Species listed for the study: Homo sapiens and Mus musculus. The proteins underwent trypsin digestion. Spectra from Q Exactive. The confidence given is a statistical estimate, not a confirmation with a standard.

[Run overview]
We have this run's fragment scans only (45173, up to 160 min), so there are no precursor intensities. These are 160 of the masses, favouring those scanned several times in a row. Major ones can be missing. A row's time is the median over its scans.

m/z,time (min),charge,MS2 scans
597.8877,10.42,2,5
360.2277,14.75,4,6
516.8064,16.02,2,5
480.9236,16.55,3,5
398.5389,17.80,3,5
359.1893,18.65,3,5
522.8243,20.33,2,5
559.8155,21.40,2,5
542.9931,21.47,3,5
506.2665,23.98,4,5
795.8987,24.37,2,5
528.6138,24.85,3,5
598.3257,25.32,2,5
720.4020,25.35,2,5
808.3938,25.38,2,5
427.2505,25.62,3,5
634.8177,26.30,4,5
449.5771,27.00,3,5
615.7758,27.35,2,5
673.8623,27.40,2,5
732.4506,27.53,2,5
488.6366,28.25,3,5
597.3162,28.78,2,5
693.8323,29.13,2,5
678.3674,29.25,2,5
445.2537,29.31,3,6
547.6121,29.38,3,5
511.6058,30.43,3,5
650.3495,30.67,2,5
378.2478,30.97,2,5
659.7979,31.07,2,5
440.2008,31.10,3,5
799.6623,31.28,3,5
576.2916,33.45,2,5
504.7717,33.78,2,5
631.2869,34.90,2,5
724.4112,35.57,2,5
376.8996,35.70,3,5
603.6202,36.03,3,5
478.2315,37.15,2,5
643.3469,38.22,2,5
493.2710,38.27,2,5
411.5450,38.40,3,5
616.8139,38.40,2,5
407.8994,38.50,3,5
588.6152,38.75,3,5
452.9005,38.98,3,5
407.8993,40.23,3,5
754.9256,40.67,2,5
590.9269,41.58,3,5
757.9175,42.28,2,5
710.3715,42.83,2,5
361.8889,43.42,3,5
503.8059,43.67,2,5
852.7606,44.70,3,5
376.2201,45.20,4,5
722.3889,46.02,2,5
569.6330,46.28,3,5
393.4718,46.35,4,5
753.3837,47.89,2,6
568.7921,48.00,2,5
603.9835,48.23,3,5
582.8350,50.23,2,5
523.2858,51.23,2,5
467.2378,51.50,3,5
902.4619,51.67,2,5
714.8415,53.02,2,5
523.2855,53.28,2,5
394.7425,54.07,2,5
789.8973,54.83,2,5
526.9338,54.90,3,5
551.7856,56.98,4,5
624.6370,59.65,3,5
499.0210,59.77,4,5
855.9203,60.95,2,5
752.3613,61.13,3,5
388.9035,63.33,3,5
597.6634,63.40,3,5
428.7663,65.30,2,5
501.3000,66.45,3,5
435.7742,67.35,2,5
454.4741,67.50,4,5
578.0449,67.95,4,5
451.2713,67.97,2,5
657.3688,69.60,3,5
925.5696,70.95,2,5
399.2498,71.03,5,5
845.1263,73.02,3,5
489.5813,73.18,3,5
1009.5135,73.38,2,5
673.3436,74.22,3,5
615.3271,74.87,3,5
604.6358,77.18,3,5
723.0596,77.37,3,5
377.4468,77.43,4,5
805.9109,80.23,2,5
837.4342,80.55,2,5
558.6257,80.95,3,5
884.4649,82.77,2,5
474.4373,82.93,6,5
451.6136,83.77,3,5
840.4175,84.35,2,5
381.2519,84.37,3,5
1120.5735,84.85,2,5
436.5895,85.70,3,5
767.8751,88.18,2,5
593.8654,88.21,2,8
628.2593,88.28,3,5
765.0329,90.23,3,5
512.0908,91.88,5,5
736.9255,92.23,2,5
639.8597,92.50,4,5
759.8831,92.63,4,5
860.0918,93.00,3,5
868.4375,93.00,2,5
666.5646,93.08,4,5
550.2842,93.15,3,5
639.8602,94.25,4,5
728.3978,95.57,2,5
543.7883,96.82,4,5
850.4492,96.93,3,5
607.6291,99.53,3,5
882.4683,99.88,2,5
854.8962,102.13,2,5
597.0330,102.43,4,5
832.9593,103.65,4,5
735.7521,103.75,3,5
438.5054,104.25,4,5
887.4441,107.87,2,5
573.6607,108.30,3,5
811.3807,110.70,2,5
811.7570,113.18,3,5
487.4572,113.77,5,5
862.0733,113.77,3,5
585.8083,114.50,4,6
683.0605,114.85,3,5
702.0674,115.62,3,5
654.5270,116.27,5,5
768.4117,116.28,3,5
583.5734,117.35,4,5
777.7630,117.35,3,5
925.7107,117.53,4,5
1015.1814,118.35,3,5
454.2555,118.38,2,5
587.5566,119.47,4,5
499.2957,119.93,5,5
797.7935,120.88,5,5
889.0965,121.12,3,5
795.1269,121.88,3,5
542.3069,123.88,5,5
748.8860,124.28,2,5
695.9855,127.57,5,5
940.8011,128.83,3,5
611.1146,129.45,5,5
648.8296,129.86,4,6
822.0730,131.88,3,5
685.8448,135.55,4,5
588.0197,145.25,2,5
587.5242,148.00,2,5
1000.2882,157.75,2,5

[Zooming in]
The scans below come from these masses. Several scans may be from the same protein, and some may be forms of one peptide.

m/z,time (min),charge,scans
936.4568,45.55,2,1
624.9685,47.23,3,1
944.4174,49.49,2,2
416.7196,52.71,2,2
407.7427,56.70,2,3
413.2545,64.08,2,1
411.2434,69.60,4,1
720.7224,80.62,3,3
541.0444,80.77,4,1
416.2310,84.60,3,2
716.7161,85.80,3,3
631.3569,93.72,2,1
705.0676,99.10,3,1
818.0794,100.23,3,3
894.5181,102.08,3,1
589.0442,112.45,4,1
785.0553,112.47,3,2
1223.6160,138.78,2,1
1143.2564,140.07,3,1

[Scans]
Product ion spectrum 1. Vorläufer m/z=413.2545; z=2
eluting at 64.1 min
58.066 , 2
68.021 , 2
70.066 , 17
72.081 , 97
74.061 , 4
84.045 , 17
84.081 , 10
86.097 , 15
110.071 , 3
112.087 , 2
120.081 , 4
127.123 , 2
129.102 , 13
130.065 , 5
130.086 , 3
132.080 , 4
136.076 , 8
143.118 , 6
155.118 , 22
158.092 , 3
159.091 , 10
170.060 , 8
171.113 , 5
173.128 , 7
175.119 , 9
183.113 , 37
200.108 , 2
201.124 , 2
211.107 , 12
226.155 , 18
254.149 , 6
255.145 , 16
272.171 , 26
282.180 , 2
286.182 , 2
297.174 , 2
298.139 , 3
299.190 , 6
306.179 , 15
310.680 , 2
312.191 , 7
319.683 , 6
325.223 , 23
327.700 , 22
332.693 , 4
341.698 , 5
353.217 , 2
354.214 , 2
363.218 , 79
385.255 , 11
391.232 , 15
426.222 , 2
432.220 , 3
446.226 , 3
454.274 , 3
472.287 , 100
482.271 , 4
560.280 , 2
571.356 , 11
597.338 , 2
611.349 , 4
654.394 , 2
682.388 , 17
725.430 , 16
Top candidate: unidentified

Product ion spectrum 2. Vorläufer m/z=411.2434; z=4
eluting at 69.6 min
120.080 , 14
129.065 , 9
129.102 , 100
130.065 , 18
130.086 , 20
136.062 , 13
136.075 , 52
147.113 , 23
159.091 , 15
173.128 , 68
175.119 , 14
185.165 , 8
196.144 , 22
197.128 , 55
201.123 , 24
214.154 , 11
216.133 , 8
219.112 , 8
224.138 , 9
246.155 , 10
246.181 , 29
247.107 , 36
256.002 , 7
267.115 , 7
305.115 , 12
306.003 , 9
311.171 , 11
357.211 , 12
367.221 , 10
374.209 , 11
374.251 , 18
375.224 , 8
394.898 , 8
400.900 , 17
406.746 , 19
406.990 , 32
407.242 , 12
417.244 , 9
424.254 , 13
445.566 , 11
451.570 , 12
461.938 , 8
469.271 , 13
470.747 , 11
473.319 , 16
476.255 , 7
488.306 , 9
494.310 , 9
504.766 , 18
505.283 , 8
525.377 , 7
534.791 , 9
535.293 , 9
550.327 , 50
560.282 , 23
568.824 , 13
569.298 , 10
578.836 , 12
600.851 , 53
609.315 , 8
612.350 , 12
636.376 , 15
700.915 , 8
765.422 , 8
Top candidate: QLSLTPRTEKIEVK, 99%
Labelled peaks: y1-H2O+ 129.102 | y1-NH3+ 130.086 | y1+ 147.113 | a2+ 214.154 | b2-H2O+ 224.138 | y2+ 246.181 | b3-H2O+ 311.171 | y3-H2O+ 357.211 | y9+++ 367.221 | y3+ 375.224 | y10+++ 400.900 | prec-H2O++++ 406.746 | prec-NH3++++ 406.990 | prec-NH3++++ M+1 407.242 | b4-H2O+ 424.254 | y4+ 488.306 | y9++ 550.327 | b10-H2O++ 568.824 | y10++ 600.851 | internal PRTEK 612.350 | y12++ 700.915

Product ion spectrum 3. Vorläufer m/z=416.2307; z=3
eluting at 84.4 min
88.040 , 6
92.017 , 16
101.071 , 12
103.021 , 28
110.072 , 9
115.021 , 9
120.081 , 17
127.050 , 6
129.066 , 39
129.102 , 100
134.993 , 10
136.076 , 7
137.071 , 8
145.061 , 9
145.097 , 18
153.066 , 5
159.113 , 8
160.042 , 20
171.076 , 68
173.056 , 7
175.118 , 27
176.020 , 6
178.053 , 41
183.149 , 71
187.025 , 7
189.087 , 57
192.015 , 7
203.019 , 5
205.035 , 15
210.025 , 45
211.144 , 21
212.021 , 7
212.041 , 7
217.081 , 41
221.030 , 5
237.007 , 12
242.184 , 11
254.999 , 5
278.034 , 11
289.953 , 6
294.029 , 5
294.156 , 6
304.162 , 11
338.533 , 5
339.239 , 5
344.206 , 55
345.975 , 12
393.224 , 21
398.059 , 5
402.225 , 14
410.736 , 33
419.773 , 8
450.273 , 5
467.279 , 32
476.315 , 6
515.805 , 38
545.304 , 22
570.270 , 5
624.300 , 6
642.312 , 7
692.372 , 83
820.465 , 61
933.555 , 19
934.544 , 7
Top candidate: TDPLKFQIER, 99%
Labelled peaks: D immonium 88.040 | Q immonium 101.071 | F immonium 120.081 | y1+ 175.118 | a2+ 189.087 | b2+ 217.081 | y2+ 304.162 | internal PLK 339.239 | y8+++ 344.206 | y6-NH3++ 402.225 | y6++ 410.736 | y7++ 467.279 | y8++ 515.805 | y4+ 545.304 | y5+ 692.372 | y6+ 820.465 | y7+ 933.555

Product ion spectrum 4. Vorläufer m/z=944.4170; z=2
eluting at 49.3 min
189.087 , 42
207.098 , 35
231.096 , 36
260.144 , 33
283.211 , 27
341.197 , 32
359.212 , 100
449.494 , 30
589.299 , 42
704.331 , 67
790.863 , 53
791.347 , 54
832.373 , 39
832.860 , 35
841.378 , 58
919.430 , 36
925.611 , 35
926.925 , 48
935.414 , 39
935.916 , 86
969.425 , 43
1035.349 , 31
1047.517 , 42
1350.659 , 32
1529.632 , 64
Top candidate: KMVTEDQSKATEECTST, 98%
Labelled peaks: y2-H2O+ 189.087 | y2+ 207.098 | internal TE 231.096 | b2+ 260.144 | b3-H2O+ 341.197 | b3+ 359.212 | b5+ 589.299 | b6+ 704.331 | b14++ 790.863 | b15-NH3++ 832.860 | b15++ 841.378 | b8+ 919.430 | prec-H2O++ 935.414 | prec-NH3++ 935.916 | y9+ 969.425 | b9+ 1047.517 | y14+ 1529.632

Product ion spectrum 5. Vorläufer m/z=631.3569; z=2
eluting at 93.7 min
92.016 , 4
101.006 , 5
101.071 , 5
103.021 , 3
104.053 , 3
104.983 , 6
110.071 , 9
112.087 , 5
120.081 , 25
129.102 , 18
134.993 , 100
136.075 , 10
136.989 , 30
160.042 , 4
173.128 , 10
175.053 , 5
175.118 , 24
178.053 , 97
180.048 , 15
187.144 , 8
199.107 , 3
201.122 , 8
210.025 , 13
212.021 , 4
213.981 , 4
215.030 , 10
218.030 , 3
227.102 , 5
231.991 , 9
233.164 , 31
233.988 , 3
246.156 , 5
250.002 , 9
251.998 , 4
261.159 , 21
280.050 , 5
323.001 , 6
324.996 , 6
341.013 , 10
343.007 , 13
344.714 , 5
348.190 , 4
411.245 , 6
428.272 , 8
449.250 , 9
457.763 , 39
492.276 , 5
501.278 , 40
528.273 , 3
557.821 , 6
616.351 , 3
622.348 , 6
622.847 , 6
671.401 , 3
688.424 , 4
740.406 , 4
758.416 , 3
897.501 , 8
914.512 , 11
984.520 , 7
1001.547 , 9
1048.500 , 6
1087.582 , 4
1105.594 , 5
Top candidate: FLSPEFIPRR, 99%
Labelled peaks: R-NH3 immonium 112.087 | F immonium 120.081 | y1+ 175.118 | a2+ 233.164 | b2+ 261.159 | y5++ 344.714 | b3+ 348.190 | y3-NH3+ 411.245 | y3+ 428.272 | y7-NH3++ 449.250 | y7++ 457.763 | y8-H2O++ 492.276 | y8++ 501.278 | y9++ 557.821 | prec-H2O++ 622.348 | prec-NH3++ 622.847 | y5-NH3+ 671.401 | y5+ 688.424 | internal PEFIPR 740.406 | y7+ 914.512 | y8-NH3+ 984.520 | y8+ 1001.547 | b9+ 1087.582

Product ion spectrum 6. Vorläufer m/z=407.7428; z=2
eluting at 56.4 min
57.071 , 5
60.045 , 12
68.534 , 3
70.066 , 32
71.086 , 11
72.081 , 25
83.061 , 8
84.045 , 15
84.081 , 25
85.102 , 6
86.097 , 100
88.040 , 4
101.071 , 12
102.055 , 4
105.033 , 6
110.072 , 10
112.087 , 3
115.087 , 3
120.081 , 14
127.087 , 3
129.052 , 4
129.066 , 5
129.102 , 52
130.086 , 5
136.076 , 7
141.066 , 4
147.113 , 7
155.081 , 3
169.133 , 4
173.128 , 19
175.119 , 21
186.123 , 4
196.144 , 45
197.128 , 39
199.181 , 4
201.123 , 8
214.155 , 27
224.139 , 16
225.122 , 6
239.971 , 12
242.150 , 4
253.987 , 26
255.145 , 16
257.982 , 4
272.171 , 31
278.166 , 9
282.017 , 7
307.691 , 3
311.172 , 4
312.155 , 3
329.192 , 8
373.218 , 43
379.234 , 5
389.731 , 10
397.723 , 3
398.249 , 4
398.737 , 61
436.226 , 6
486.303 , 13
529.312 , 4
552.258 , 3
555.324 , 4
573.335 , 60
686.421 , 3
Top candidate: QLSLTPR, 99%
Labelled peaks: S immonium 60.045 | P immonium 70.066 | Q-NH3 immonium 84.045 | L/I immonium 86.097 | a1+ 101.071 | R-NH3 immonium 112.087 | internal LS-CO 173.128 | y1+ 175.119 | internal LS 201.123 | a2+ 214.155 | b2-H2O+ 224.139 | b2-NH3+ 225.122 | b2+ 242.150 | y2-NH3+ 255.145 | y2+ 272.171 | y5-H2O++ 278.166 | b3-H2O+ 311.172 | b3-NH3+ 312.155 | y3+ 373.218 | prec-H2O++ 398.737 | y4+ 486.303 | y5-H2O+ 555.324 | y5+ 573.335 | y6+ 686.421

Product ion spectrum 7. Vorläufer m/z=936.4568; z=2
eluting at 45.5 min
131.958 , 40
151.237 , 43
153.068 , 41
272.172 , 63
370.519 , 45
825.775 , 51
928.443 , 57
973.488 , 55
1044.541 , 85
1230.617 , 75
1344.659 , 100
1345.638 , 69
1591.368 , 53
Top candidate: LGEEVNGEATESQQKPR, 90%
Labelled peaks: y2+ 272.172 | y8+ 973.488 | y9+ 1044.541 | y11+ 1230.617 | y12+ 1344.659

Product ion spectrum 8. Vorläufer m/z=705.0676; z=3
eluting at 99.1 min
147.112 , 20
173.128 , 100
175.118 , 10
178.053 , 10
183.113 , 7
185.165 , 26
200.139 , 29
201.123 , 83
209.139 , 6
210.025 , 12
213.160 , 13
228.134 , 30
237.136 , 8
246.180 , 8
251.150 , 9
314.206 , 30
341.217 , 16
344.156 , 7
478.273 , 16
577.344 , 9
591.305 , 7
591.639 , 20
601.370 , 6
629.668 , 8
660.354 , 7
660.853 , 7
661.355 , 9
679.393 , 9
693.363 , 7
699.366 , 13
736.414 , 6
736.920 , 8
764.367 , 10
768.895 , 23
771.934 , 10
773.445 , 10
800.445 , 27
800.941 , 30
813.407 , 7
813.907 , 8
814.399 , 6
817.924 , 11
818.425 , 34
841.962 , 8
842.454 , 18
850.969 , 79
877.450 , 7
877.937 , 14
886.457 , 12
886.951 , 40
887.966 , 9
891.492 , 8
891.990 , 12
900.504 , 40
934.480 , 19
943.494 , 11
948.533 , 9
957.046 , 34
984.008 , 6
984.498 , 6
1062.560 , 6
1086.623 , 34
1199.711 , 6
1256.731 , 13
Top candidate: TVIVTGANTGIGKQTALELAR, 99%
Labelled peaks: a2+ 173.128 | y1+ 175.118 | b2-H2O+ 183.113 | internal VI-CO 185.165 | b2+ 201.123 | internal VI 213.160 | internal GIG 228.134 | b3+ 314.206 | internal TGAN 344.156 | y5+ 601.370 | y13++ 679.393 | y14++ 736.414 | y14++ M+1 736.920 | y15++ 771.934 | y7+ 773.445 | y16++ 800.445 | y16++ M+1 800.941 | y17-H2O++ 841.962 | y17-NH3++ 842.454 | y17++ 850.969 | y18-H2O++ 891.492 | y18-NH3++ 891.990 | y18++ 900.504 | y19-NH3++ 948.533 | y19++ 957.046 | y10+ 1086.623 | y11+ 1199.711 | y12+ 1256.731

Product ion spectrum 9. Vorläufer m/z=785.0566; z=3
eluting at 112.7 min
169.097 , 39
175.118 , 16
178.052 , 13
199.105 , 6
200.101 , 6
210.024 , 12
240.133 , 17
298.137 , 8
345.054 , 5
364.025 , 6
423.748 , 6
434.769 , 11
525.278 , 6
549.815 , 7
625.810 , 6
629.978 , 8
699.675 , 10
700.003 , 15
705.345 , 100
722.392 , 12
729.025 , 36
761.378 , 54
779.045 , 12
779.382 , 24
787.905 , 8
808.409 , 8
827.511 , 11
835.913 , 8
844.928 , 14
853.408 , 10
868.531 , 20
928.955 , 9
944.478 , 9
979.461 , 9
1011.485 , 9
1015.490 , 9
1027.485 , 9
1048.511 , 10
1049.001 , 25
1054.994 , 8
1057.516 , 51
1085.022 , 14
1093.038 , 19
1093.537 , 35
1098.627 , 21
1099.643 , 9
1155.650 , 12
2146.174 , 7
Top candidate: APAPEAEDEEVARRLWAESAR, 90%
Labelled peaks: b2+ 169.097 | y1+ 175.118 | b3+ 240.133 | internal APE 298.137 | y18+++ 705.345 | y12++ 722.392 | y19+++ 729.025 | b14++ 761.378 | prec-H2O+++ 779.045 | prec-NH3+++ 779.382 | y14-NH3++ 835.913 | y16++ 944.478 | y18-H2O++ 1048.511 | y18-NH3++ 1049.001 | y18++ 1057.516 | y19++ 1093.038 | y19++ M+1 1093.537

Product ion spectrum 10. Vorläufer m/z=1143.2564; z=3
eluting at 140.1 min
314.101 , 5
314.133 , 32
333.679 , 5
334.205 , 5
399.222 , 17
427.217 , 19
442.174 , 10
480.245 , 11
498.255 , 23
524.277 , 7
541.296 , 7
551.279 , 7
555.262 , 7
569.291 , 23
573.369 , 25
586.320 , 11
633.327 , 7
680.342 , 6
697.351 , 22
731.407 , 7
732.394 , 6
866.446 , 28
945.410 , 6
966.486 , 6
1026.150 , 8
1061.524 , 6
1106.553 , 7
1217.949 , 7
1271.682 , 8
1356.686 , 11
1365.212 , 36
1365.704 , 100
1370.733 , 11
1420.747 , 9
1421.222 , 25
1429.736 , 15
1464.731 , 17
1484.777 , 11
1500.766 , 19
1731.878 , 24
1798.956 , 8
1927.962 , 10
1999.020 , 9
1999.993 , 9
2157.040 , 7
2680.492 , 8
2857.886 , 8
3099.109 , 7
Top candidate: SPELAAQPSTYLAVAEELADVSGKYFDGLKQK at M+2, 60%
Labelled peaks: b3+ 314.133 | a4+ 399.222 | b4+ 427.217 | b5-H2O+ 480.245 | b5+ 498.255 | a6+ 541.296 | b6-H2O+ 551.279 | b6+ 569.291 | y5+ 573.369 | internal PSTYLA 633.327 | b7+ 697.351 | y25-NH3++ 1356.686 | y25++ 1365.212 | y25++ M+1 1365.704 | y27++ 1464.731 | y13+ 1484.777

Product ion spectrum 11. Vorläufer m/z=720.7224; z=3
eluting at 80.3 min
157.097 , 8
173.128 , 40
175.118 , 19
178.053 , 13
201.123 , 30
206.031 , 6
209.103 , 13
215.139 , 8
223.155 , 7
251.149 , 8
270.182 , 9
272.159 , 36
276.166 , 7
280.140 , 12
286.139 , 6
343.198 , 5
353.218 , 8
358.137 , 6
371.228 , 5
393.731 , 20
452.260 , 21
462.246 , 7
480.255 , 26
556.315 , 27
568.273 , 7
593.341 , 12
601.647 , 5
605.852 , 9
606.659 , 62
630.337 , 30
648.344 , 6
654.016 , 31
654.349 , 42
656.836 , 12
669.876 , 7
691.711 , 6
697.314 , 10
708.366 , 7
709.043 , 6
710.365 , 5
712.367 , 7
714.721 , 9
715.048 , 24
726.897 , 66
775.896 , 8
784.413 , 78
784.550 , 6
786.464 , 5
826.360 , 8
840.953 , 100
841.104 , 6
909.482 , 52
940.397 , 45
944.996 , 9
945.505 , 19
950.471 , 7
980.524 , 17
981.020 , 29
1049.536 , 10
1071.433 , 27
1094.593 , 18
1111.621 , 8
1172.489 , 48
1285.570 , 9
Top candidate: LRHSVPSSSQLDFLLAFSR, 90%
Labelled peaks: y1+ 175.118 | y4-H2O+ 462.246 | y4+ 480.255 | prec-H2O+++ 714.721 | prec-NH3+++ 715.048 | b14-NH3++ 775.896 | b14++ 784.413 | b15++ 840.953
Probable co-eluting peptide: GVITMNEEYETR (2+), giving b2+ 157.097 | b3+ 270.182 | y2+ 276.166 | b4+ 371.228 | y4+ 568.273 | y5+ 697.314 | y6+ 826.360 | y7+ 940.397 | y8+ 1071.433 | y9+ 1172.489 | y10+ 1285.570

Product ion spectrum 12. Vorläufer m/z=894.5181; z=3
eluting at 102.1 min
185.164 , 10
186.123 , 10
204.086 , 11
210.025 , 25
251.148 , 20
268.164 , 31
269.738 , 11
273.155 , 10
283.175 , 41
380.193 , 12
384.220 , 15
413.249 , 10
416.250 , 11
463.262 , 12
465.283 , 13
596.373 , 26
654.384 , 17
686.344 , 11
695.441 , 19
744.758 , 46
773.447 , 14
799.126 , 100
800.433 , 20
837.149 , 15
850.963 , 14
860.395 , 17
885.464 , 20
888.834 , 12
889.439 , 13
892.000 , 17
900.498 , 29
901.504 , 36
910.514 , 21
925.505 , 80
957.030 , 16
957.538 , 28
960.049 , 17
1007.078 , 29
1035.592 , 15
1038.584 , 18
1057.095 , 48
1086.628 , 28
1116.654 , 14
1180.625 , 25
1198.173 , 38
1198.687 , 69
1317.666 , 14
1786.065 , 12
Top candidate: ATIPGKTVIVTGANTGIGKQTALELAR at M+1, 90%
Labelled peaks: b3-H2O+ 268.164 | internal PGK 283.175 | internal PGKT 384.220 | internal PGKTVI 596.373 | y6-H2O+ 654.384 | y7+ 773.447 | y24+++ 799.126 | y16++ 800.433 | y17++ 850.963 | y18++ 900.498 | y8+ 901.504 | y19++ 957.030 | y19++ M+1 957.538 | y21++ 1057.095 | y10+ 1086.628 | y24++ 1198.173

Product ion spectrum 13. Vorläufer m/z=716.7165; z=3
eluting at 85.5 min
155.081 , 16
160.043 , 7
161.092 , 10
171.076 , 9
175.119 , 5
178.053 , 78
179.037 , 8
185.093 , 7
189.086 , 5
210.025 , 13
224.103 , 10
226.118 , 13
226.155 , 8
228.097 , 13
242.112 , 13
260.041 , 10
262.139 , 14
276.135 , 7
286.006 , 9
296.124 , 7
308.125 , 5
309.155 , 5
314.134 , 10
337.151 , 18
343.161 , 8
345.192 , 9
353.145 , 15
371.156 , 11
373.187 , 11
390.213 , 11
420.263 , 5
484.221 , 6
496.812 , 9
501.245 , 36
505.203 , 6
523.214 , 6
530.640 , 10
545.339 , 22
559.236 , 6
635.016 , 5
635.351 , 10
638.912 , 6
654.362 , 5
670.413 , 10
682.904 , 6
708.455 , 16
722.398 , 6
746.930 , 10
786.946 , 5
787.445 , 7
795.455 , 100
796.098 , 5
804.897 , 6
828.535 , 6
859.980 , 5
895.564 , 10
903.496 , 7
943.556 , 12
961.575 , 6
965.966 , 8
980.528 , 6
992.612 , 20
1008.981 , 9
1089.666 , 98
Top candidate: STGPSEPGAFQPPPKPVIVDK, 99%
Labelled peaks: internal GP 155.081 | a2+ 161.092 | b2-H2O+ 171.076 | internal PS 185.093 | b2+ 189.086 | internal GPS-H2O 224.103 | internal QP 226.118 | internal PK 226.155 | b3-H2O+ 228.097 | internal GPS 242.112 | y2+ 262.139 | internal FQ 276.135 | internal PSE-H2O 296.124 | internal PSE 314.134 | b4+ 343.161 | internal GPSE 371.156 | internal FQP 373.187 | internal PPPK 420.263 | y9++ 496.812 | internal PGAFQ 501.245 | y10++ 545.339 | b6+ 559.236 | y18+++ 635.016 | y18+++ M+1 635.351 | y6+ 670.413 | y12++ 682.904 | y14++ 746.930 | y15-NH3++ 786.946 | y15-NH3++ M+1 787.445 | y15++ 795.455 | y16++ 859.980 | y8+ 895.564 | y17++ 903.496 | y19++ 980.528 | y9+ 992.612 | y10+ 1089.666

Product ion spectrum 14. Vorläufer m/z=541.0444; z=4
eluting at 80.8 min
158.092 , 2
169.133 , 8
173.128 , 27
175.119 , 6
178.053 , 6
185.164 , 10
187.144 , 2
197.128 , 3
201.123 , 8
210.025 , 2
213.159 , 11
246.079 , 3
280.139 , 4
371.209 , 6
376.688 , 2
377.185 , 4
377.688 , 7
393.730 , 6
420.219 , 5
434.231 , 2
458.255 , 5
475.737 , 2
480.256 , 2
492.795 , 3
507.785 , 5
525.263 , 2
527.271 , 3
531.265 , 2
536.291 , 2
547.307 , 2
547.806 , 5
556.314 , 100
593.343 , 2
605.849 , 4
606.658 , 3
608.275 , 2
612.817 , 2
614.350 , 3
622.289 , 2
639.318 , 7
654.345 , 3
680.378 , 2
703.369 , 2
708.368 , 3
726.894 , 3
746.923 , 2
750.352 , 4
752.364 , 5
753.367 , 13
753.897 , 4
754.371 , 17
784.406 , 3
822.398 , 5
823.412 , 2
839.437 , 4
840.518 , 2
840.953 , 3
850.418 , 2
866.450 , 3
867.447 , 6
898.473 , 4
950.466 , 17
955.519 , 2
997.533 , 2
Top candidate: LRHSVPSSSQLDFLLAFSR at M+1, 40%
Labelled peaks: y1-NH3+ 158.092 | y1+ 175.119 | y4+ 480.256 | prec-H2O++++ 536.291 | b5+ 593.343 | b12++ 654.345 | b14++ 784.406 | b15++ 840.953

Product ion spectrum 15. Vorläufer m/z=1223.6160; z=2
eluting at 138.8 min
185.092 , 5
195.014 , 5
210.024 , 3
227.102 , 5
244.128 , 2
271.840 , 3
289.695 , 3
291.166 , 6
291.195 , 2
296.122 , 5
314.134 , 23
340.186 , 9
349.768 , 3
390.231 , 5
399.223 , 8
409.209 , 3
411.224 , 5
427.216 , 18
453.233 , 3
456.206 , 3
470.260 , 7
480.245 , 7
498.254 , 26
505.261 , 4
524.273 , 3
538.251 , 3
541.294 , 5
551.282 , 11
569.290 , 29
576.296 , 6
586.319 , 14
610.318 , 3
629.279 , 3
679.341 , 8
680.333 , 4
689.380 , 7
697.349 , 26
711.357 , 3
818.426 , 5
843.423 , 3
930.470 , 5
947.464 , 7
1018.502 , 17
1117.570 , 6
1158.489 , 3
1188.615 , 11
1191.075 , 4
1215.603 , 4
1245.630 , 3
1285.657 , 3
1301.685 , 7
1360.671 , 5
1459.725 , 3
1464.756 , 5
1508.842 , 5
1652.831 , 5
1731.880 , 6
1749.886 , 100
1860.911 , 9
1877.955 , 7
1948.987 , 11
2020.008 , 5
Top candidate: SPELAAQPSTYLAVAEELADVSGK, 99%
Labelled peaks: b2+ 185.092 | internal PE 227.102 | internal VSG 244.128 | y3+ 291.166 | b3-H2O+ 296.122 | b3+ 314.134 | internal PEL 340.186 | y4+ 390.231 | a4+ 399.223 | b4-H2O+ 409.209 | internal PELA 411.224 | b4+ 427.216 | a5+ 470.260 | b5-H2O+ 480.245 | b5+ 498.254 | y5+ 505.261 | a6+ 541.294 | b6-H2O+ 551.282 | b6+ 569.290 | y6+ 576.296 | internal PELAAQ 610.318 | b7-H2O+ 679.341 | b7-NH3+ 680.333 | y7+ 689.380 | b7+ 697.349 | y8+ 818.426 | y18-H2O++ 930.470 | y9+ 947.464 | y10+ 1018.502 | y11+ 1117.570 | y12+ 1188.615 | y13+ 1301.685 | y14+ 1464.756 | y16+ 1652.831 | y17-H2O+ 1731.880 | y17+ 1749.886 | y18-NH3+ 1860.911 | y18+ 1877.955 | y19+ 1948.987 | y20+ 2020.008

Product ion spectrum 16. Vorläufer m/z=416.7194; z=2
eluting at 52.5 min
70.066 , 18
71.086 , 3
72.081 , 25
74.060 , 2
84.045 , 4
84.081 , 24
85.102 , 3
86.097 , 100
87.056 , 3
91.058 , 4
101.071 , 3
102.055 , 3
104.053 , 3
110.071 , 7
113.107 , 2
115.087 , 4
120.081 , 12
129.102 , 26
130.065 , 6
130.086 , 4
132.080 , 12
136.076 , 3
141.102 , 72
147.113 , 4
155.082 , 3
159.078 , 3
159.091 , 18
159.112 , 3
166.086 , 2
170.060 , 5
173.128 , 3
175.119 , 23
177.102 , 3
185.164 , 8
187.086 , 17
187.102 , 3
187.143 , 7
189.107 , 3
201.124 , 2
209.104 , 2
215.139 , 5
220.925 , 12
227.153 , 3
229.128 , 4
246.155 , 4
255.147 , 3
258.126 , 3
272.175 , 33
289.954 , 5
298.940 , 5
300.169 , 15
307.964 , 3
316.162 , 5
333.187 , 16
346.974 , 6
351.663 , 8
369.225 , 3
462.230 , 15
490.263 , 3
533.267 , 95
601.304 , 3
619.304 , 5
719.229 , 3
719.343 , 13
Top candidate: LWAESAR, 98%
Labelled peaks: E-H2O immonium 84.045 | L/I immonium 86.097 | E immonium 102.055 | internal SA 159.078 | W immonium 159.091 | y1+ 175.119 | y2-NH3+ 229.128 | y2+ 246.155 | internal WA 258.126 | a2+ 272.175 | b2+ 300.169 | y3-NH3+ 316.162 | y3+ 333.187 | y6-NH3++ 351.663 | y4+ 462.230 | y5+ 533.267 | y6+ 719.343

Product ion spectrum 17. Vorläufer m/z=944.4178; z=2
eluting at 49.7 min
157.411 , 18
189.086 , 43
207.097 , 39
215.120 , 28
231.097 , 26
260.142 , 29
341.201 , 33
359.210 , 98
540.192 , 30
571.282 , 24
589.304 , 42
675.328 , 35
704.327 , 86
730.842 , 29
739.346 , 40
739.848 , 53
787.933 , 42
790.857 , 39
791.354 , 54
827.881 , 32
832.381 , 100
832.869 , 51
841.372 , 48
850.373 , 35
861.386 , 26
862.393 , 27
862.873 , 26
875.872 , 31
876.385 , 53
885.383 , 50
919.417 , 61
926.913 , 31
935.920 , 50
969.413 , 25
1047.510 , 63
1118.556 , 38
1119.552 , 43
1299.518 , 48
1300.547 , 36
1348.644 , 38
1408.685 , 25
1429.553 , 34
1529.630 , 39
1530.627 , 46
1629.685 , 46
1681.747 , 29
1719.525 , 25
The same precursor as scan 4 and at about the same time. Recurring here: that scan's b6+, b8+, b9+, b14++, b15++, y2+, y9+ and y14+.
Top candidate: KMVTEDQSKATEECTST, 99%
Labelled peaks: y2-H2O+ 189.086 | y2+ 207.097 | internal TE 231.097 | b2+ 260.142 | b3-H2O+ 341.201 | b3+ 359.210 | y5+ 540.192 | b5-H2O+ 571.282 | b5+ 589.304 | b6+ 704.327 | b13-NH3++ 730.842 | b13++ 739.346 | b13++ M+1 739.848 | b14++ 790.857 | b14++ M+1 791.354 | b7+ 832.381 | b15-NH3++ 832.869 | b15++ 841.372 | b16-H2O++ 875.872 | b16-NH3++ 876.385 | b8+ 919.417 | prec-NH3++ 935.920 | y9+ 969.413 | b9+ 1047.510 | b10+ 1118.556 | b10+ M+1 1119.552 | y12+ 1299.518 | b12+ 1348.644 | y14+ 1529.630 | y14+ M+1 1530.627 | b15+ 1681.747

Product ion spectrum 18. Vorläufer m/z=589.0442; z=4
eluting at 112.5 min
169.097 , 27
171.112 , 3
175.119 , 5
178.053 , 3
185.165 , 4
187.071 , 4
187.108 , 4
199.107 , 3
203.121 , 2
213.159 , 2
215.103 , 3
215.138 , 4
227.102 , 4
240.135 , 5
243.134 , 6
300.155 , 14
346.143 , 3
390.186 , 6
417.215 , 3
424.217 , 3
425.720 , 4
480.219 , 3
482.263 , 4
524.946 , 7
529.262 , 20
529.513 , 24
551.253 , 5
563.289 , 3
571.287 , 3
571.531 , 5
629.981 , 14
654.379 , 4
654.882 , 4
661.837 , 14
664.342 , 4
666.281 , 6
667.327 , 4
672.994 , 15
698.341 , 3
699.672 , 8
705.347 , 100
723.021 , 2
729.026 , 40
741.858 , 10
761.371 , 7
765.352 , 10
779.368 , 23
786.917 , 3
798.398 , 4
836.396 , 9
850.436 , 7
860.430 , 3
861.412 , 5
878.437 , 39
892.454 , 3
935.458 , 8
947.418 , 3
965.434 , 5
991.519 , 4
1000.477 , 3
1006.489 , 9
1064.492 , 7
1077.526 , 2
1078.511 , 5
Same neutral mass as scan 9, at another charge and at about the same time. Shared peaks include that scan's b2+, b3+, b14++, y1+, y18+++ and y19+++.
Top candidate: APAPEAEDEEVARRLWAESAR, 90%
Labelled peaks: b2+ 169.097 | internal VA 171.112 | y1+ 175.119 | internal PE-CO 199.107 | internal PE 227.102 | b3+ 240.135 | internal EVA 300.155 | y13+++ 524.946 | y18++++ 529.262 | y18++++ M+1 529.513 | y14+++ 563.289 | y20++++ 571.287 | y16+++ 629.981 | y17+++ 672.994 | y18+++ 705.347 | y19+++ 729.026 | b14++ 761.371 | y13++ 786.917 | y16-H2O++ 935.458 | y17-NH3++ 1000.477

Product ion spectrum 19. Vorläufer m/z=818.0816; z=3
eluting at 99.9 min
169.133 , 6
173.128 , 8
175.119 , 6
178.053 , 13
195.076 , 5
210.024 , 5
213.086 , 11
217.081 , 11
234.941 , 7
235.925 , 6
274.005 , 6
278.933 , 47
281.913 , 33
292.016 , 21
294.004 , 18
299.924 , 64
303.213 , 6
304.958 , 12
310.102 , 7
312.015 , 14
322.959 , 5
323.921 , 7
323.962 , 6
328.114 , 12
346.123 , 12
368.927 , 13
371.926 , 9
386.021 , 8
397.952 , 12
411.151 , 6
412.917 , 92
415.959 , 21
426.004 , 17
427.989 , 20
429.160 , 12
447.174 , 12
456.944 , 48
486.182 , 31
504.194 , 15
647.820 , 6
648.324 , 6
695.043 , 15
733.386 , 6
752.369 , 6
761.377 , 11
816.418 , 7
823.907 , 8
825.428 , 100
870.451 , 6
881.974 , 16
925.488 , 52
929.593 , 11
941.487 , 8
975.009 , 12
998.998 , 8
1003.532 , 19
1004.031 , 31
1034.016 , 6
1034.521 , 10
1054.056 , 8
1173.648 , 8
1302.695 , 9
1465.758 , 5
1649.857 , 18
Top candidate: [+42.0106]-STDTGVSLPSYEEDQGSKLIRK, 99%
Labelled peaks: b2-H2O+ 213.086 | y2+ 303.213 | b3-H2O+ 328.114 | b3+ 346.123 | b4-H2O+ 429.160 | b4+ 447.174 | b5-H2O+ 486.182 | b5+ 504.194 | y12++ 733.386 | y14-H2O++ 816.418 | y14++ 825.428 | y15++ 881.974 | y16++ 925.488 | y8+ 929.593 | y17++ 975.009 | y18++ 1003.532 | y18++ M+1 1004.031 | y19++ 1054.056 | y10+ 1173.648 | y11+ 1302.695 | y12+ 1465.758 | y14+ 1649.857

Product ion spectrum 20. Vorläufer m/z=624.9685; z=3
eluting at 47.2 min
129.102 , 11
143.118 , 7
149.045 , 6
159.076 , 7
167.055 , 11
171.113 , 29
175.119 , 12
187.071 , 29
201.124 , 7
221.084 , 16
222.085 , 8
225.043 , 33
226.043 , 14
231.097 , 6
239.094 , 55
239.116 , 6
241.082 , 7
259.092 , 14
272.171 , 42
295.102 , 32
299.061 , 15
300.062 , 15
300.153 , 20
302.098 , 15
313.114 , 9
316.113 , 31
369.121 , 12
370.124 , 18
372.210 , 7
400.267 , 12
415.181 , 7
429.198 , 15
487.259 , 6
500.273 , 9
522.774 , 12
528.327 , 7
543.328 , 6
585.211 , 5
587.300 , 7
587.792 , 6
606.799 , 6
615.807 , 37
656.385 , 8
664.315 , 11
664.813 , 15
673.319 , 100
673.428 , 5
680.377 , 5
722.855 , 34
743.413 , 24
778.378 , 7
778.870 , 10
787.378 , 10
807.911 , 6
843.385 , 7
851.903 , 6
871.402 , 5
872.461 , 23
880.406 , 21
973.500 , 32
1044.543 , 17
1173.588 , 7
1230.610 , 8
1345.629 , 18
Against scan 7, this peptide measures about 0.98 Da heavier. Shared peaks include that scan's y2+, y8+, y9+ and y11+. Shifted by that mass: scan 7's y12+ to 1345.629.
Top candidate: LGEEVN[+0.9840]GEATESQQKPR, 99%
Labelled peaks: a2+ 143.118 | internal GE-CO 159.076 | b2+ 171.113 | y1+ 175.119 | internal GE 187.071 | internal TE 231.097 | internal EE-H2O 241.082 | internal EE 259.092 | y2+ 272.171 | b3+ 300.153 | internal N[+0.9840]GE 302.098 | internal GEE 316.113 | y6++ 372.210 | y3+ 400.267 | internal GEEV 415.181 | b4+ 429.198 | y8++ 487.259 | y9++ 522.774 | y4+ 528.327 | y10++ 587.300 | y11-H2O++ 606.799 | y11++ 615.807 | y5+ 656.385 | y12-H2O++ 664.315 | y12-NH3++ 664.813 | y12++ 673.319 | y13++ 722.855 | y6+ 743.413 | y14-H2O++ 778.378 | y14-NH3++ 778.870 | y14++ 787.378 | y15-NH3++ 843.385 | y15++ 851.903 | y16-H2O++ 871.402 | y7+ 872.461 | y16++ 880.406 | y8+ 973.500 | y9+ 1044.543 | y10+ 1173.588 | y11+ 1230.610 | y12+ 1345.629

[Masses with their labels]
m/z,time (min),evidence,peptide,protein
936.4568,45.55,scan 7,LGEEVNGEATESQQKPR,EXD2
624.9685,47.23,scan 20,LGEEVN[+0.9840]GEATESQQKPR,EXD2
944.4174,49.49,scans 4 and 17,KMVTEDQSKATEECTST,MRPL39
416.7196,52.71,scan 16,LWAESAR,RDH13
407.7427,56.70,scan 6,QLSLTPR,MRPL39
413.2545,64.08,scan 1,no label,-
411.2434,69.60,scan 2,QLSLTPRTEKIEVK,MRPL39
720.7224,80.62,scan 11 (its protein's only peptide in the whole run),LRHSVPSSSQLDFLLAFSR,Grin2c (rests on one peptide)
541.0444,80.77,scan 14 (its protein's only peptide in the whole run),LRHSVPSSSQLDFLLAFSR at M+1 (only a guess),"Grin2c, if the peptide is right (rests on one peptide)"
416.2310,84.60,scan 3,TDPLKFQIER,MRPL19
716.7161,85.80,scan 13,STGPSEPGAFQPPPKPVIVDK,MRPL19
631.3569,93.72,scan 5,FLSPEFIPRR,MRPL19
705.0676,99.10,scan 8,TVIVTGANTGIGKQTALELAR,RDH13
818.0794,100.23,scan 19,[+42.0106]-STDTGVSLPSYEEDQGSKLIRK,HIGD1A
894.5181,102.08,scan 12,ATIPGKTVIVTGANTGIGKQTALELAR at M+1,RDH13
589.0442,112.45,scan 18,APAPEAEDEEVARRLWAESAR,RDH13
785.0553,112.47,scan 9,APAPEAEDEEVARRLWAESAR,RDH13
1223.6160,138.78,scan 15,SPELAAQPSTYLAVAEELADVSGK,RDH13
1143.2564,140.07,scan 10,SPELAAQPSTYLAVAEELADVSGKYFDGLKQK at M+2 (uncertain),"RDH13, if the peptide is right"

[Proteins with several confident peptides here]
- Scans 2, 4, 6 and 17: 3 peptides of Large ribosomal subunit protein mL39 (MRPL39, Q9NYK5). These scans cover residues 55-68 and 322-338 of its 338 residues.
- Scans 3, 5 and 13: 3 peptides of Large ribosomal subunit protein bL19m (MRPL19, P49406). These scans cover residues 45-65, 75-84 and 87-96 of its 292 residues.
- Scans 8, 9, 12, 15, 16 and 18: 5 peptides of Retinol dehydrogenase 13 (RDH13, Q8NBN7). These scans cover residues 34-60, 263-286 and 295-315 of its 331 residues. Scan 10 may belong here too.